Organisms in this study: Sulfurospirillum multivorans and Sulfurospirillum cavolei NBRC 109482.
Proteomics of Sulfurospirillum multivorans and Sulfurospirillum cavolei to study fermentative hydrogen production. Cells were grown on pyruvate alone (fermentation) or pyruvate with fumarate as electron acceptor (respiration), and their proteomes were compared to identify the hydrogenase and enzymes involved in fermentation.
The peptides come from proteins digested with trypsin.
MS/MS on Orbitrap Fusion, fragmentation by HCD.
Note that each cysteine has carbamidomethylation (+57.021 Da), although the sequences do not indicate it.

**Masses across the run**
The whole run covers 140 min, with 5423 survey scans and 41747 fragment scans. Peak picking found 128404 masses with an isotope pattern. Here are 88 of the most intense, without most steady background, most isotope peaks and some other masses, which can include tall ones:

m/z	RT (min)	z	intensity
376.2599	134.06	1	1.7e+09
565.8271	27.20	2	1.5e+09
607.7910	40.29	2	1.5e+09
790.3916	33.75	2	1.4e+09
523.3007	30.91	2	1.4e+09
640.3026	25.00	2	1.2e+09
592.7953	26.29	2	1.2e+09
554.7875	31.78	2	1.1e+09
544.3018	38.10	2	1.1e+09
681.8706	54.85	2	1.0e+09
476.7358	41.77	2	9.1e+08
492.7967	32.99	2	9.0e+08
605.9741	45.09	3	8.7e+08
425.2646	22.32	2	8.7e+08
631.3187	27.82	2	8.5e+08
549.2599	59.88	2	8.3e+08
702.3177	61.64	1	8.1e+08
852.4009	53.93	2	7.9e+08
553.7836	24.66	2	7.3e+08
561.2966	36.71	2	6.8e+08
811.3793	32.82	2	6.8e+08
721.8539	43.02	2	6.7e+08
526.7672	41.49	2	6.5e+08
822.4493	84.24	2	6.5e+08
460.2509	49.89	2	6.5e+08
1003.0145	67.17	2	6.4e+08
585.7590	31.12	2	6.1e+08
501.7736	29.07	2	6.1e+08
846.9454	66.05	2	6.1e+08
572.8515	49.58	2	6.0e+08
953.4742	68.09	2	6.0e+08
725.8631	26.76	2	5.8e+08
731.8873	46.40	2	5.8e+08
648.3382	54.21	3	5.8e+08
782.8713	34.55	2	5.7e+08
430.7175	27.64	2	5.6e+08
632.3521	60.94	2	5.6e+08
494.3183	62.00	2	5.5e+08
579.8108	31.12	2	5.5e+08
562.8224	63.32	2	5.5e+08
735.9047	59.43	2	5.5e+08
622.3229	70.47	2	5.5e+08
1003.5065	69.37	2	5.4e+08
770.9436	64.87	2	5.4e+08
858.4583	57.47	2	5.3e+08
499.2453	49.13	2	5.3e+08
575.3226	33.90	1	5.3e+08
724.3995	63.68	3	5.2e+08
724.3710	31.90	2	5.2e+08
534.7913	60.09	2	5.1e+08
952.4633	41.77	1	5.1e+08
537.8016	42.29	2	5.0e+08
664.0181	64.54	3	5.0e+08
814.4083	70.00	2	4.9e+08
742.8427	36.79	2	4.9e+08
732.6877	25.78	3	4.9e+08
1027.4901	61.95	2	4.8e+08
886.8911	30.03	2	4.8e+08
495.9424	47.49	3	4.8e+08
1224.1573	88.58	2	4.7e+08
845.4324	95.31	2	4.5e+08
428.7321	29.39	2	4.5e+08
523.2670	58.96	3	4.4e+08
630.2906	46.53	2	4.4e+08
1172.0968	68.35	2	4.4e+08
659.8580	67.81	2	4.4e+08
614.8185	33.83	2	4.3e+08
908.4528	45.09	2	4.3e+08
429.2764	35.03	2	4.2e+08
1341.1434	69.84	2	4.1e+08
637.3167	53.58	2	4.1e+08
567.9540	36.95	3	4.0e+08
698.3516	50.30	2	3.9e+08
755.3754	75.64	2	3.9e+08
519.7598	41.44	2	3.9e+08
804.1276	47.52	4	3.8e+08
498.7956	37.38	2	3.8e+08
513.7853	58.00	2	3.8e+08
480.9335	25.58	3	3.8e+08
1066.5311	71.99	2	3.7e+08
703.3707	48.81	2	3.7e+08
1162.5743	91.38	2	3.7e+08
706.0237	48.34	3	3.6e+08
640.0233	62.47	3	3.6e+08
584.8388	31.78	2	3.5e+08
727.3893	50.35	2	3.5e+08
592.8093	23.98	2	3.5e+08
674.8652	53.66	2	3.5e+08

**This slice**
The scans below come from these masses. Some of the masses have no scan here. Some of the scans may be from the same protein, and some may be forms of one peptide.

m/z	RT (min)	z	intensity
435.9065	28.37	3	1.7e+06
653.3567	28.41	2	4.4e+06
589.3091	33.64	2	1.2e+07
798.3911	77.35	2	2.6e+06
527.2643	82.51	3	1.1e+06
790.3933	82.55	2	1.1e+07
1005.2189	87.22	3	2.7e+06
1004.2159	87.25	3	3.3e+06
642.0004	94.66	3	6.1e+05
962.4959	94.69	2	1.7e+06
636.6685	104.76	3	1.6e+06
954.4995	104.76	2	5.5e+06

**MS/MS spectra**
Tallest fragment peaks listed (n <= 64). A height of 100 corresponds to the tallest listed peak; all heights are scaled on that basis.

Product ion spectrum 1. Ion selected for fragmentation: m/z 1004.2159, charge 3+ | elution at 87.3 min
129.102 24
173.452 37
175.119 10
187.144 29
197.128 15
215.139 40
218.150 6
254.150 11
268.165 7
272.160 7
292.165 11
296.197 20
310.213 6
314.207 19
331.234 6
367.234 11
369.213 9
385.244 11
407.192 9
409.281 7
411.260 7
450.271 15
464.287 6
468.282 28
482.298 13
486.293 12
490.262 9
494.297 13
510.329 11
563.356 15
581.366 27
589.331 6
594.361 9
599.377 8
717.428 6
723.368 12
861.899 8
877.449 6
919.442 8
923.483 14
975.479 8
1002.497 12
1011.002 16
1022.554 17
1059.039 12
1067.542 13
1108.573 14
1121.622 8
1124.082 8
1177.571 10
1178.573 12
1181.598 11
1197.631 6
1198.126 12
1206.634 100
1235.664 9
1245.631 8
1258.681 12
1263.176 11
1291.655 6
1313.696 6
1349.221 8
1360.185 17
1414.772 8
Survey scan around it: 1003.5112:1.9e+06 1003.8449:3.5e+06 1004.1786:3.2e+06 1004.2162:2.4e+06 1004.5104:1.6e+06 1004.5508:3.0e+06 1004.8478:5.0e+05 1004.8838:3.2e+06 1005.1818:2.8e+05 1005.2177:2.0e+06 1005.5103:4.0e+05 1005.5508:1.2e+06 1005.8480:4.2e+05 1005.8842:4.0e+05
Peptide candidates:
1. TLVATLPVVLNAMSGEGVHVVTVNDYLAK [very high]
Source protein: Protein translocase subunit SecA (secA, A0AA86DZV2)
Interpreted peaks: 129.10 y1-H2O, 187.14 a2, 197.13 b2-H2O, 215.14 b2, 218.15 y2, 254.15 int VAT-H2O, 272.16 int VAT, 296.20 b3-H2O, 310.21 int LPV, 314.21 b3, 331.23 y3, 367.23 b4-H2O, 385.24 b4, 409.28 int LPVV, 411.26 int TLPV, 468.28 b5-H2O, 486.29 b5, 494.30 y4, 581.37 b6-H2O, 594.36 int PVVLNA, 599.38 b6, 723.37 y6, 923.48 y8, 1002.50 y19²⁺, 1022.55 y9, 1059.04 y20²⁺, 1108.57 y21²⁺, 1121.62 y10, 1197.63 y23-H2O²⁺, 1198.13 y23-NH3²⁺, 1206.63 y23²⁺, 1258.68 y11, 1263.18 y24²⁺, 1313.70 y25²⁺, 1349.22 y26²⁺, 1414.77 y13
Likely interfering peptide: YKDLQDIIAILGMDELSEEDKVTVDR (3+), giving 175.12 y1, 292.17 b2, 407.19 b3, 490.26 y4, 589.33 y5, 717.43 y6, 1177.57 y10

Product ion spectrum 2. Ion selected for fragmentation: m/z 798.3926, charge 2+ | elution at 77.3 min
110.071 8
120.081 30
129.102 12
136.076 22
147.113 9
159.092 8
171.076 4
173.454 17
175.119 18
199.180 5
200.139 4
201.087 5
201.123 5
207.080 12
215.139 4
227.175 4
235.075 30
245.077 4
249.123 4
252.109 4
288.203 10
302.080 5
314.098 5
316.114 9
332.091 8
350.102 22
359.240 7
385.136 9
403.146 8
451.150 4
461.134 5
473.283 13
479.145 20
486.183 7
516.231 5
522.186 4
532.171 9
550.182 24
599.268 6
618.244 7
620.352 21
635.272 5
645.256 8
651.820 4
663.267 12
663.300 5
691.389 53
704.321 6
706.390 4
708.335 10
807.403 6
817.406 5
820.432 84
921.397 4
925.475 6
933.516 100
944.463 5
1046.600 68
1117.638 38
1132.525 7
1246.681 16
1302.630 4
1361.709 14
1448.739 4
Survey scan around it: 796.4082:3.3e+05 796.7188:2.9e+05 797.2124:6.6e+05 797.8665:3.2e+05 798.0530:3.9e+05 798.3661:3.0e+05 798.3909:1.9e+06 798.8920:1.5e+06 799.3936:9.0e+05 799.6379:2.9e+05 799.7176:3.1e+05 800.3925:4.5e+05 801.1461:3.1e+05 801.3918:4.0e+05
Peptide candidates:
1. M(ox)SDEALLEAFNALR [very high]
Source protein: Protein translocase subunit SecA (secA, A0AA86DZV2)
Interpreted peaks: 120.08 Imm-F, 171.08 b2-CH4SO, 175.12 y1, 199.18 int LL-CO, 201.09 int EA, 207.08 a2, 227.18 int LL, 235.08 b2, 245.08 int DE, 288.20 y2, 316.11 int DEA, 332.09 b3-H2O, 350.10 b3, 359.24 y3, 403.15 int SDEA, 451.15 a4, 461.13 b4-H2O, 473.28 y4, 479.15 b4, 486.18 b5-CH4SO, 522.19 a5, 532.17 b5-H2O, 550.18 b5, 599.27 b6-CH4SO, 620.35 y5, 635.27 a6, 645.26 b6-H2O, 663.27 b6, 691.39 y6, 820.43 y7, 933.52 y8, 1046.60 y9, 1117.64 y10, 1246.68 y11, 1361.71 y12, 1448.74 y13

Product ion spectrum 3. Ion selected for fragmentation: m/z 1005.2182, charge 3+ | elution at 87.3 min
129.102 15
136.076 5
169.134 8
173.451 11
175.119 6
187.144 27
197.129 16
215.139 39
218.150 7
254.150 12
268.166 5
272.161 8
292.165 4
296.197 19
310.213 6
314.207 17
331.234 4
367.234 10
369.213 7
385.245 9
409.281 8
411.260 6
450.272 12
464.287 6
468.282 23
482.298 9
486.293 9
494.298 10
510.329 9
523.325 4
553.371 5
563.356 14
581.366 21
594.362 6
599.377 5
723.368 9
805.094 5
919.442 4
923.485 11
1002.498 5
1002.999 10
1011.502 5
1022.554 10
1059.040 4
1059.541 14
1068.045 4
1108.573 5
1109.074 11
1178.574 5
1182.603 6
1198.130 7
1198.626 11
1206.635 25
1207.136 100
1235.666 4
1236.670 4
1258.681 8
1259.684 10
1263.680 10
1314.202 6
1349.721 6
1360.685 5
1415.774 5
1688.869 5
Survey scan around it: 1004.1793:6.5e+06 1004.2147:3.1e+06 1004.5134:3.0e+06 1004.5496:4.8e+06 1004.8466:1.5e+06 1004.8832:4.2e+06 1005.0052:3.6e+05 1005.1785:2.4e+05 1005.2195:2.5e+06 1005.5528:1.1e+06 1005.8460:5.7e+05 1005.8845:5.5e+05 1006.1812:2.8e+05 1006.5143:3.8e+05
Peptide candidates:
1. TLVATLPVVLNAMSGEGVHVVTVNDYLAK with an M+3 precursor [high]
Source protein: Protein translocase subunit SecA (secA, A0AA86DZV2)
Interpreted peaks: 129.10 y1-H2O, 136.08 Imm-Y, 187.14 a2, 197.13 b2-H2O, 215.14 b2, 218.15 y2, 254.15 int VAT-H2O, 272.16 int VAT, 296.20 b3-H2O, 310.21 int LPV, 314.21 b3, 331.23 y3, 367.23 b4-H2O, 385.25 b4, 409.28 int LPVV, 411.26 int TLPV, 468.28 b5-H2O, 486.29 b5, 494.30 y4, 523.33 int PVVLN, 581.37 b6-H2O, 594.36 int PVVLNA, 599.38 b6, 723.37 y6, 923.49 y8, 1002.50 y19²⁺, 1003.00 y19²⁺ 13C, 1022.55 y9, 1059.04 y20²⁺, 1059.54 y20²⁺ 13C, 1108.57 y21²⁺, 1109.07 y21²⁺ 13C, 1198.13 y23-NH3²⁺, 1198.63 y23-NH3²⁺ 13C, 1206.64 y23²⁺, 1207.14 y23²⁺ 13C, 1258.68 y11, 1259.68 y11 13C

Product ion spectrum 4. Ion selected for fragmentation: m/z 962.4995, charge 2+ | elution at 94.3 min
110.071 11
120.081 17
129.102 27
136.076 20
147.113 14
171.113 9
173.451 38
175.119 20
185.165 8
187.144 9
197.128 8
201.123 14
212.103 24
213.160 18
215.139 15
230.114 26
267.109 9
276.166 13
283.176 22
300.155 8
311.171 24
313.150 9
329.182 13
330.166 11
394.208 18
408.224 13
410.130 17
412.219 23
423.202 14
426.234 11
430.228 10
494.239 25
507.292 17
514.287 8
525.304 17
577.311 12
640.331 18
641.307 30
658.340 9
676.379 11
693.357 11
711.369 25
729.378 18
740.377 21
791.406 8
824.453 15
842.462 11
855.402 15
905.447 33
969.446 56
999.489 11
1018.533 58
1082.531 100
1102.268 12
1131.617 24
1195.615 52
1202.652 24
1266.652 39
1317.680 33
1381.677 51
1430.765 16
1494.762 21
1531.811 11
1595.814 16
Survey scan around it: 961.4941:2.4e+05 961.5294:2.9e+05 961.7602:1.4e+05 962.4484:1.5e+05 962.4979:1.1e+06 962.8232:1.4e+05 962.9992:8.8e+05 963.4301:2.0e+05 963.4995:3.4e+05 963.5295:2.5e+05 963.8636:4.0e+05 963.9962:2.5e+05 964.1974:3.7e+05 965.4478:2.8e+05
Peptide candidates:
1. AGTVTLDAILNDVFAM(ox)TR [very high]
Source protein: Protein translocase subunit SecA (secA, A0AA86DZV2)
Interpreted peaks: 120.08 Imm-F, 175.12 y1, 187.14 int TL-CO, 197.13 int TL-H2O, 201.12 int TV, 212.10 b3-H2O, 215.14 int TL, 230.11 b3, 276.17 y2, 300.16 int LDA, 311.17 b4-H2O, 329.18 b4, 330.17 int TLD, 412.22 b5-H2O, 423.20 y3, 430.23 b5, 494.24 y4, 525.30 b6-H2O, 577.31 y5-CH4SO, 640.33 b7-H2O, 641.31 y5, 658.34 b7, 676.38 y6-CH4SO, 711.37 b8-H2O, 729.38 b8, 740.38 y6, 791.41 y7-CH4SO, 824.45 b9-H2O, 842.46 b9, 855.40 y7, 905.45 y8-CH4SO, 969.45 y8, 1018.53 y9-CH4SO, 1082.53 y9, 1131.62 y10-CH4SO, 1195.62 y10, 1202.65 y11-CH4SO, 1266.65 y11, 1317.68 y12-CH4SO, 1381.68 y12, 1430.77 b14, 1494.76 y13, 1531.81 y14-CH4SO, 1595.81 y14

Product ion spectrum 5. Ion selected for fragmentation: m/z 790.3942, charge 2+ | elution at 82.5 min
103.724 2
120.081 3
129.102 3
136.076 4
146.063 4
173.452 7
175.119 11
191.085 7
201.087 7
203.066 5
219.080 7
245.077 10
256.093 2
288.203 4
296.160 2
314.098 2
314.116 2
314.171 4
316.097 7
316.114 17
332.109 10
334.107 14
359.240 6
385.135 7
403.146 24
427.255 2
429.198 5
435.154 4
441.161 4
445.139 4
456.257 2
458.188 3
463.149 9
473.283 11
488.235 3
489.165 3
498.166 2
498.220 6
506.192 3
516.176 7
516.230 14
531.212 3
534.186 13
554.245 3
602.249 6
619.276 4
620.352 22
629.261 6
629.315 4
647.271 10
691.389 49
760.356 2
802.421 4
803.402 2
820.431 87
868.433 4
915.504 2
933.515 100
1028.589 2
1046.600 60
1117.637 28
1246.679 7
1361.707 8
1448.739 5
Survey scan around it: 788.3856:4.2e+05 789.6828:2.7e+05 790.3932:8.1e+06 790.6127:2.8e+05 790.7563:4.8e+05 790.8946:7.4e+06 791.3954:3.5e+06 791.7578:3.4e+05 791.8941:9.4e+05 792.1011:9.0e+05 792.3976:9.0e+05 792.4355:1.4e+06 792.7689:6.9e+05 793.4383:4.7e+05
Compared with scan 2, the neutral mass is about 16.00 Da lighter. Shared peaks include scan 2's y6, y7, y8, y9, y10, y11, y12 and y13. Moved by the same mass: scan 2's b2 to 219.08, b3 to 334.11, b4 to 463.15, b5 to 534.19, b6 to 647.27.
Peptide candidates:
1. MSDEALLEAFNALR [very high]
Source protein: Protein translocase subunit SecA (secA, A0AA86DZV2)
Interpreted peaks: 120.08 Imm-F, 175.12 y1, 191.09 a2, 201.09 int EA, 203.07 int SD, 219.08 b2, 245.08 int DE, 288.20 y2, 296.16 int EAL-H2O, 314.10 int SDE-H2O, 314.17 int EAL, 316.10 b3-H2O, 316.11 int DEA, 332.11 int SDE, 334.11 b3, 359.24 y3, 403.15 int SDEA, 427.26 int EALL, 429.20 int DEAL, 435.15 a4, 445.14 b4-H2O, 456.26 y4-NH3, 463.15 b4, 473.28 y4, 506.19 a5, 516.18 b5-H2O, 534.19 b5, 619.28 a6, 620.35 y5, 629.26 b6-H2O, 647.27 b6, 691.39 y6, 760.36 b7, 802.42 y7-H2O, 803.40 y7-NH3, 820.43 y7, 915.50 y8-H2O, 933.52 y8, 1028.59 y9-H2O, 1046.60 y9, 1117.64 y10, 1246.68 y11, 1361.71 y12, 1448.74 y13

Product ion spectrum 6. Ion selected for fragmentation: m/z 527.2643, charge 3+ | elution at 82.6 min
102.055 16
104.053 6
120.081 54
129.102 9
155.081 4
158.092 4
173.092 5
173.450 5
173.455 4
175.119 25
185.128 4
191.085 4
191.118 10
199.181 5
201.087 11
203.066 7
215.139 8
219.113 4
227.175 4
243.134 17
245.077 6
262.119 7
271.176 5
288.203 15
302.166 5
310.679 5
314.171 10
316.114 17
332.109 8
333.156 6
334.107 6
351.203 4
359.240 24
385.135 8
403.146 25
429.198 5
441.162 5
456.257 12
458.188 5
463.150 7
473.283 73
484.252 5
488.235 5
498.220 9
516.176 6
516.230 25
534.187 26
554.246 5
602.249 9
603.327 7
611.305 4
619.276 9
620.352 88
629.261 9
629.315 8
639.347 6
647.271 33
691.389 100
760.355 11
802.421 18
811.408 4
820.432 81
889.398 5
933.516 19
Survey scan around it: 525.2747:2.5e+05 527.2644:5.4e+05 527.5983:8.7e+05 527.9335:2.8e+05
The same neutral mass as scan 5, at another charge and at about the same time. Shared peaks include scan 5's y1, y2, y3, y4, y5, y6, y7 and y8.
Peptide candidates:
1. MSDEALLEAFNALR [very high]
Source protein: Protein translocase subunit SecA (secA, A0AA86DZV2)
Interpreted peaks: 102.06 Imm-E, 104.05 Imm-M, 120.08 Imm-F, 158.09 y1-NH3, 173.09 int EA-CO, 175.12 y1, 185.13 int AL, 191.09 a2, 191.12 int AF-CO, 199.18 int LL-CO, 201.09 int EA, 203.07 int SD, 215.14 int LE-CO, 219.11 int AF, 227.18 int LL, 243.13 int LE, 245.08 int DE, 262.12 int FN, 271.18 y2-NH3, 288.20 y2, 302.17 y5-NH3²⁺, 310.68 y5²⁺, 314.17 int EAL, 316.11 int DEA, 332.11 int SDE, 333.16 int AFN, 334.11 b3, 359.24 y3, 403.15 int SDEA, 429.20 int DEAL, 456.26 y4-NH3, 463.15 b4, 473.28 y4, 516.18 b5-H2O, 534.19 b5, 603.33 y5-NH3, 619.28 a6, 620.35 y5, 629.26 b6-H2O, 647.27 b6, 691.39 y6, 760.36 b7, 802.42 y7-H2O, 820.43 y7, 889.40 b8, 933.52 y8

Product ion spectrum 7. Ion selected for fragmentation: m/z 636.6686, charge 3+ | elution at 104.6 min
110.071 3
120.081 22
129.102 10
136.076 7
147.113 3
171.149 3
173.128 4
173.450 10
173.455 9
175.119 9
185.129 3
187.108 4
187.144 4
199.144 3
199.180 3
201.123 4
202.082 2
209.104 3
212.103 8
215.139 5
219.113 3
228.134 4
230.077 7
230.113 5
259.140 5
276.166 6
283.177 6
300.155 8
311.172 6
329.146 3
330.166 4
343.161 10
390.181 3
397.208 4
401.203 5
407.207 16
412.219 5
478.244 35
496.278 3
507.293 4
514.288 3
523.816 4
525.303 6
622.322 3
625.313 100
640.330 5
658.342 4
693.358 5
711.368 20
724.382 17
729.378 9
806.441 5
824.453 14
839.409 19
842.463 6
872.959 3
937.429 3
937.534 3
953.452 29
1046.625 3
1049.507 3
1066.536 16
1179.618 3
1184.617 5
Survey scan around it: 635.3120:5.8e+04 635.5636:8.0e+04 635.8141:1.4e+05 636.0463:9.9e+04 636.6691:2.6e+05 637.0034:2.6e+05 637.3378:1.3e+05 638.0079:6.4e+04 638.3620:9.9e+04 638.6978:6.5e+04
Against scan 4, this peptide measures about 16.00 Da lighter. Shared peaks include that scan's b3, b7, b8, b9, y1 and y2. Moved by the same mass: that scan's y3 to 407.21, y4 to 478.24, y5 to 625.31, y6 to 724.38, y7 to 839.41.
Peptide candidates:
1. AGTVTLDAILNDVFAMTR [very high]
Source protein: Protein translocase subunit SecA (secA, A0AA86DZV2)
Interpreted peaks: 120.08 Imm-F, 173.13 int TV-CO, 175.12 y1, 185.13 int AI, 187.14 int TL-CO, 201.12 int TV, 202.08 int ND-CO, 212.10 b3-H2O, 215.14 int TL, 219.11 int FA, 228.13 int LN, 230.08 int ND, 230.11 b3, 259.14 y2-NH3, 276.17 y2, 300.16 int LDA, 311.17 b4-H2O, 329.15 int NDV, 330.17 int TLD, 343.16 int LND, 390.18 y3-NH3, 401.20 int TLDA, 407.21 y3, 412.22 b5-H2O, 478.24 y4, 525.30 b6-H2O, 625.31 y5, 640.33 b7-H2O, 658.34 b7, 711.37 b8-H2O, 724.38 y6, 729.38 b8, 824.45 b9-H2O, 839.41 y7, 842.46 b9, 937.53 b10-H2O, 953.45 y8, 1049.51 y9-NH3, 1066.54 y9, 1179.62 y10, 1184.62 b12

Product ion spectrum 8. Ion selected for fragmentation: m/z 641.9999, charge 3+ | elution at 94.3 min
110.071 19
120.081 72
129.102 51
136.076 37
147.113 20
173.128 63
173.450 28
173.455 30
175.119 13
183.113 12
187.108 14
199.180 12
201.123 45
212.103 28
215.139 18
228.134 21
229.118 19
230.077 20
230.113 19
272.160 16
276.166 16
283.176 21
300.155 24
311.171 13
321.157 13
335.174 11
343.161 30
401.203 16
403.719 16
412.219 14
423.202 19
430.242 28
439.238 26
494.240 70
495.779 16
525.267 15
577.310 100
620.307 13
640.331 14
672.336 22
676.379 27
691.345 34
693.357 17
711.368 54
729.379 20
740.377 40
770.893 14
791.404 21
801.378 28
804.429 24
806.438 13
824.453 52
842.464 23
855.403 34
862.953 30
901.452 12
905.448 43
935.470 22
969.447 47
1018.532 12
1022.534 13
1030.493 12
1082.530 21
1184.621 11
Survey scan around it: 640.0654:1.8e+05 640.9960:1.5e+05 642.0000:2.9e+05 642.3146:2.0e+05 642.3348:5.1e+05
Same neutral mass as scan 4, at another charge and at about the same time. The peaks in common include scan 4's y1, y2, y3, y4, y6, y7, y8 and y9.
Peptide candidates:
1. AGTVTLDAILNDVFAM(ox)TR [very high]
Source protein: Protein translocase subunit SecA (secA, A0AA86DZV2)
Interpreted peaks: 120.08 Imm-F, 175.12 y1, 212.10 y3²⁺, 230.11 b3, 276.17 y2, 300.16 int LDA, 311.17 b4-H2O, 321.16 y5²⁺, 343.16 int LND, 401.20 int TLDA, 412.22 b5-H2O, 423.20 y3, 430.24 y4-CH4SO, 494.24 y4, 577.31 y5-CH4SO, 640.33 b7-H2O, 676.38 y6-CH4SO, 691.35 y12²⁺, 711.37 b8-H2O, 729.38 b8, 740.38 y6, 791.40 y7-CH4SO, 824.45 b9-H2O, 842.46 b9, 855.40 y7, 905.45 y8-CH4SO, 969.45 y8, 1018.53 y9-CH4SO, 1082.53 y9, 1184.62 b12
Likely interfering peptide: GKPVPNAEVEVEFYNTK (3+), giving 147.11 y1, 283.18 b3, 525.27 y4, 672.34 y5, 801.38 y6

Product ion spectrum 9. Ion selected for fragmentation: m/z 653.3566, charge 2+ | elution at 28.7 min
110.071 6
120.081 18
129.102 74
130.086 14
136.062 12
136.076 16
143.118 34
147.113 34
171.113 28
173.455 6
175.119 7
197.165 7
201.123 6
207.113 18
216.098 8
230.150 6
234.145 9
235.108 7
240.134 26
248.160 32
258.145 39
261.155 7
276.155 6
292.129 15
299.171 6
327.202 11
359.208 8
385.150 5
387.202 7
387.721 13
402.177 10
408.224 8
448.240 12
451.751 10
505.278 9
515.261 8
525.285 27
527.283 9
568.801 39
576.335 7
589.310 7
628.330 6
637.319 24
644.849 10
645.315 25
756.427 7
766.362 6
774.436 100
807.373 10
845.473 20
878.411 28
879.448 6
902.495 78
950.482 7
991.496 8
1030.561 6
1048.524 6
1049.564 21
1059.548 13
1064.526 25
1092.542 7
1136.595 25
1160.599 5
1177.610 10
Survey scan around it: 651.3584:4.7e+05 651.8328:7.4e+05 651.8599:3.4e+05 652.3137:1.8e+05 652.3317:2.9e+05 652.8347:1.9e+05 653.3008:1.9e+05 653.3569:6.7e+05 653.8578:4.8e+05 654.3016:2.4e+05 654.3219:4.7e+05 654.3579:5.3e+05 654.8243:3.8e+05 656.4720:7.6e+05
Peptide candidates:
1. KINALEPTYEK [very high]
Source protein: Protein translocase subunit SecA (secA, A0AA86DZV2)
Interpreted peaks: 129.10 y1-H2O, 130.09 y1-NH3, 136.08 Imm-Y, 147.11 y1, 258.15 y2-H2O, 276.16 y2, 589.31 y10²⁺, 637.32 y5, 644.85 parent-NH3²⁺, 766.36 y6, 879.45 y7, 950.48 y8, 1030.56 b9, 1064.53 y9, 1177.61 y10
Likely interfering peptide: QSTIADDTEISK (2+), giving 216.10 b2, 234.15 y2, 807.37 y7, 878.41 y8, 991.50 y9, 1092.54 y10

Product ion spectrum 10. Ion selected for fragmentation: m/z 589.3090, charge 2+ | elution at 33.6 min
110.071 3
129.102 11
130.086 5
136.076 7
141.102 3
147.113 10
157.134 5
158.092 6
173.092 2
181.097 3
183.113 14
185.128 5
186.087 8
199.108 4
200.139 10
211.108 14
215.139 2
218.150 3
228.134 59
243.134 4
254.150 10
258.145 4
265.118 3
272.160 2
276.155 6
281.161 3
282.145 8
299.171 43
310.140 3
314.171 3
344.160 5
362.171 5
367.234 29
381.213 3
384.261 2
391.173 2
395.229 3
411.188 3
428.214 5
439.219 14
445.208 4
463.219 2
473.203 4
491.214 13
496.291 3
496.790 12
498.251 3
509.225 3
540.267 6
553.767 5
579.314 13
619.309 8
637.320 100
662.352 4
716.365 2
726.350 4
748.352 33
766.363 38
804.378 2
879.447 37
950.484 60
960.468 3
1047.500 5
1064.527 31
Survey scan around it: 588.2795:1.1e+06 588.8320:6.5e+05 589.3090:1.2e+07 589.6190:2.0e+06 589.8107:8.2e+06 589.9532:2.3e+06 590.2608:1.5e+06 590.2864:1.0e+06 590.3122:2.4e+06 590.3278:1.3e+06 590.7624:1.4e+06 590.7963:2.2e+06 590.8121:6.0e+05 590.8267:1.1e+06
Compared with scan 9, this peptide measures about 128.10 Da lighter. Shared peaks include scan 9's y1, y2, y5, y6, y7, y8 and y9.
Peptide candidates:
1. INALEPTYEK [very high]
Source protein: Protein translocase subunit SecA (secA, A0AA86DZV2)
Interpreted peaks: 129.10 y1-H2O, 130.09 y1-NH3, 136.08 Imm-Y, 147.11 y1, 157.13 int AL-CO, 158.09 int NA-CO, 181.10 int PT-H2O, 185.13 int AL, 186.09 int NA, 199.11 int PT, 200.14 a2, 211.11 b2-NH3, 215.14 int LE-CO, 228.13 b2, 243.13 int LE, 258.15 y2-H2O, 265.12 int TY, 276.16 y2, 281.16 b3-H2O, 282.15 b3-NH3, 299.17 b3, 314.17 int ALE, 344.16 int PTY-H2O, 362.17 int PTY, 395.23 b4-NH3, 428.21 int NALE, 439.22 y3, 491.21 int EPTY, 540.27 y4, 619.31 y5-H2O, 637.32 y5, 748.35 y6-H2O, 766.36 y6, 879.45 y7, 950.48 y8, 1047.50 y9-NH3, 1064.53 y9

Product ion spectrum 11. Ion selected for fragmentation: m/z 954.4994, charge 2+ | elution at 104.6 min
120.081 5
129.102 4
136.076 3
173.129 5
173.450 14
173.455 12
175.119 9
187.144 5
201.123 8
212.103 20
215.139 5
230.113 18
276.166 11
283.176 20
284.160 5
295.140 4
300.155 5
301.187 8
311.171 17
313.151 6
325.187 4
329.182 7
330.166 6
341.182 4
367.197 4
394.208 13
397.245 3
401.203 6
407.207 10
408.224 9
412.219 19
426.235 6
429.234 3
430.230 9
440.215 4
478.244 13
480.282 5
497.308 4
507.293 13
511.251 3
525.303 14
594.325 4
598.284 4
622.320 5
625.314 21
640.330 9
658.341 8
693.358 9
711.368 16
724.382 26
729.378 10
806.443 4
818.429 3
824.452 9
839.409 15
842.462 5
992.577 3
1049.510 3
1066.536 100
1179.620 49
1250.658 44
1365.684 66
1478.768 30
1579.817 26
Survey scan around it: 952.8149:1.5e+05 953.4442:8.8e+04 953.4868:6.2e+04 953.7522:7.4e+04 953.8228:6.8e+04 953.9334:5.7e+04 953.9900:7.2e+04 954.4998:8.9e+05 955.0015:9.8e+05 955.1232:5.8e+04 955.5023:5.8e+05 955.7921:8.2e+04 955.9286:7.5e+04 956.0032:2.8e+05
The same neutral mass as scan 7, at another charge and at about the same time. Shared peaks include that scan's y2, y3, y4, y5, y6, y7, y9 and y10.
Peptide candidates:
1. AGTVTLDAILNDVFAMTR [very high]
Source protein: Protein translocase subunit SecA (secA, A0AA86DZV2)
Interpreted peaks: 120.08 Imm-F, 173.13 int TV-CO, 175.12 y1, 187.14 int TL-CO, 201.12 int TV, 212.10 b3-H2O, 215.14 int TL, 230.11 b3, 276.17 y2, 300.16 int LDA, 301.19 a4, 311.17 b4-H2O, 329.18 b4, 330.17 int TLD, 401.20 int TLDA, 407.21 y3, 412.22 b5-H2O, 429.23 int VTLD, 430.23 b5, 478.24 y4, 525.30 b6-H2O, 625.31 y5, 640.33 b7-H2O, 658.34 b7, 711.37 b8-H2O, 724.38 y6, 729.38 b8, 824.45 b9-H2O, 839.41 y7, 842.46 b9, 1049.51 y9-NH3, 1066.54 y9, 1179.62 y10, 1250.66 y11, 1365.68 y12, 1478.77 y13, 1579.82 y14

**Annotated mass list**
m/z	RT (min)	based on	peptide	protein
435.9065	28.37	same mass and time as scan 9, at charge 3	KINALEPTYEK	secA
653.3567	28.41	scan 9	KINALEPTYEK	secA
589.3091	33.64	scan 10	INALEPTYEK	secA
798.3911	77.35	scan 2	M(ox)SDEALLEAFNALR	secA
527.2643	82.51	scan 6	MSDEALLEAFNALR	secA
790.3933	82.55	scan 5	MSDEALLEAFNALR	secA
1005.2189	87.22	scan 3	TLVATLPVVLNAMSGEGVHVVTVNDYLAK with an M+3 precursor	secA
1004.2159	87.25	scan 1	TLVATLPVVLNAMSGEGVHVVTVNDYLAK	secA
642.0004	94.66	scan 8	AGTVTLDAILNDVFAM(ox)TR	secA
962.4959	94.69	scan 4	AGTVTLDAILNDVFAM(ox)TR	secA
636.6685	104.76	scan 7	AGTVTLDAILNDVFAMTR	secA
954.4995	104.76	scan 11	AGTVTLDAILNDVFAMTR	secA

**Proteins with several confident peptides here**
- Scans 1, 2, 3, 4, 5, 6, 7, 8, 9, 10 and 11: 5 peptides of Protein translocase subunit SecA (secA, A0AA86DZV2). These scans cover residues 27-51, 56-73 and 110-138 of its 858 residues.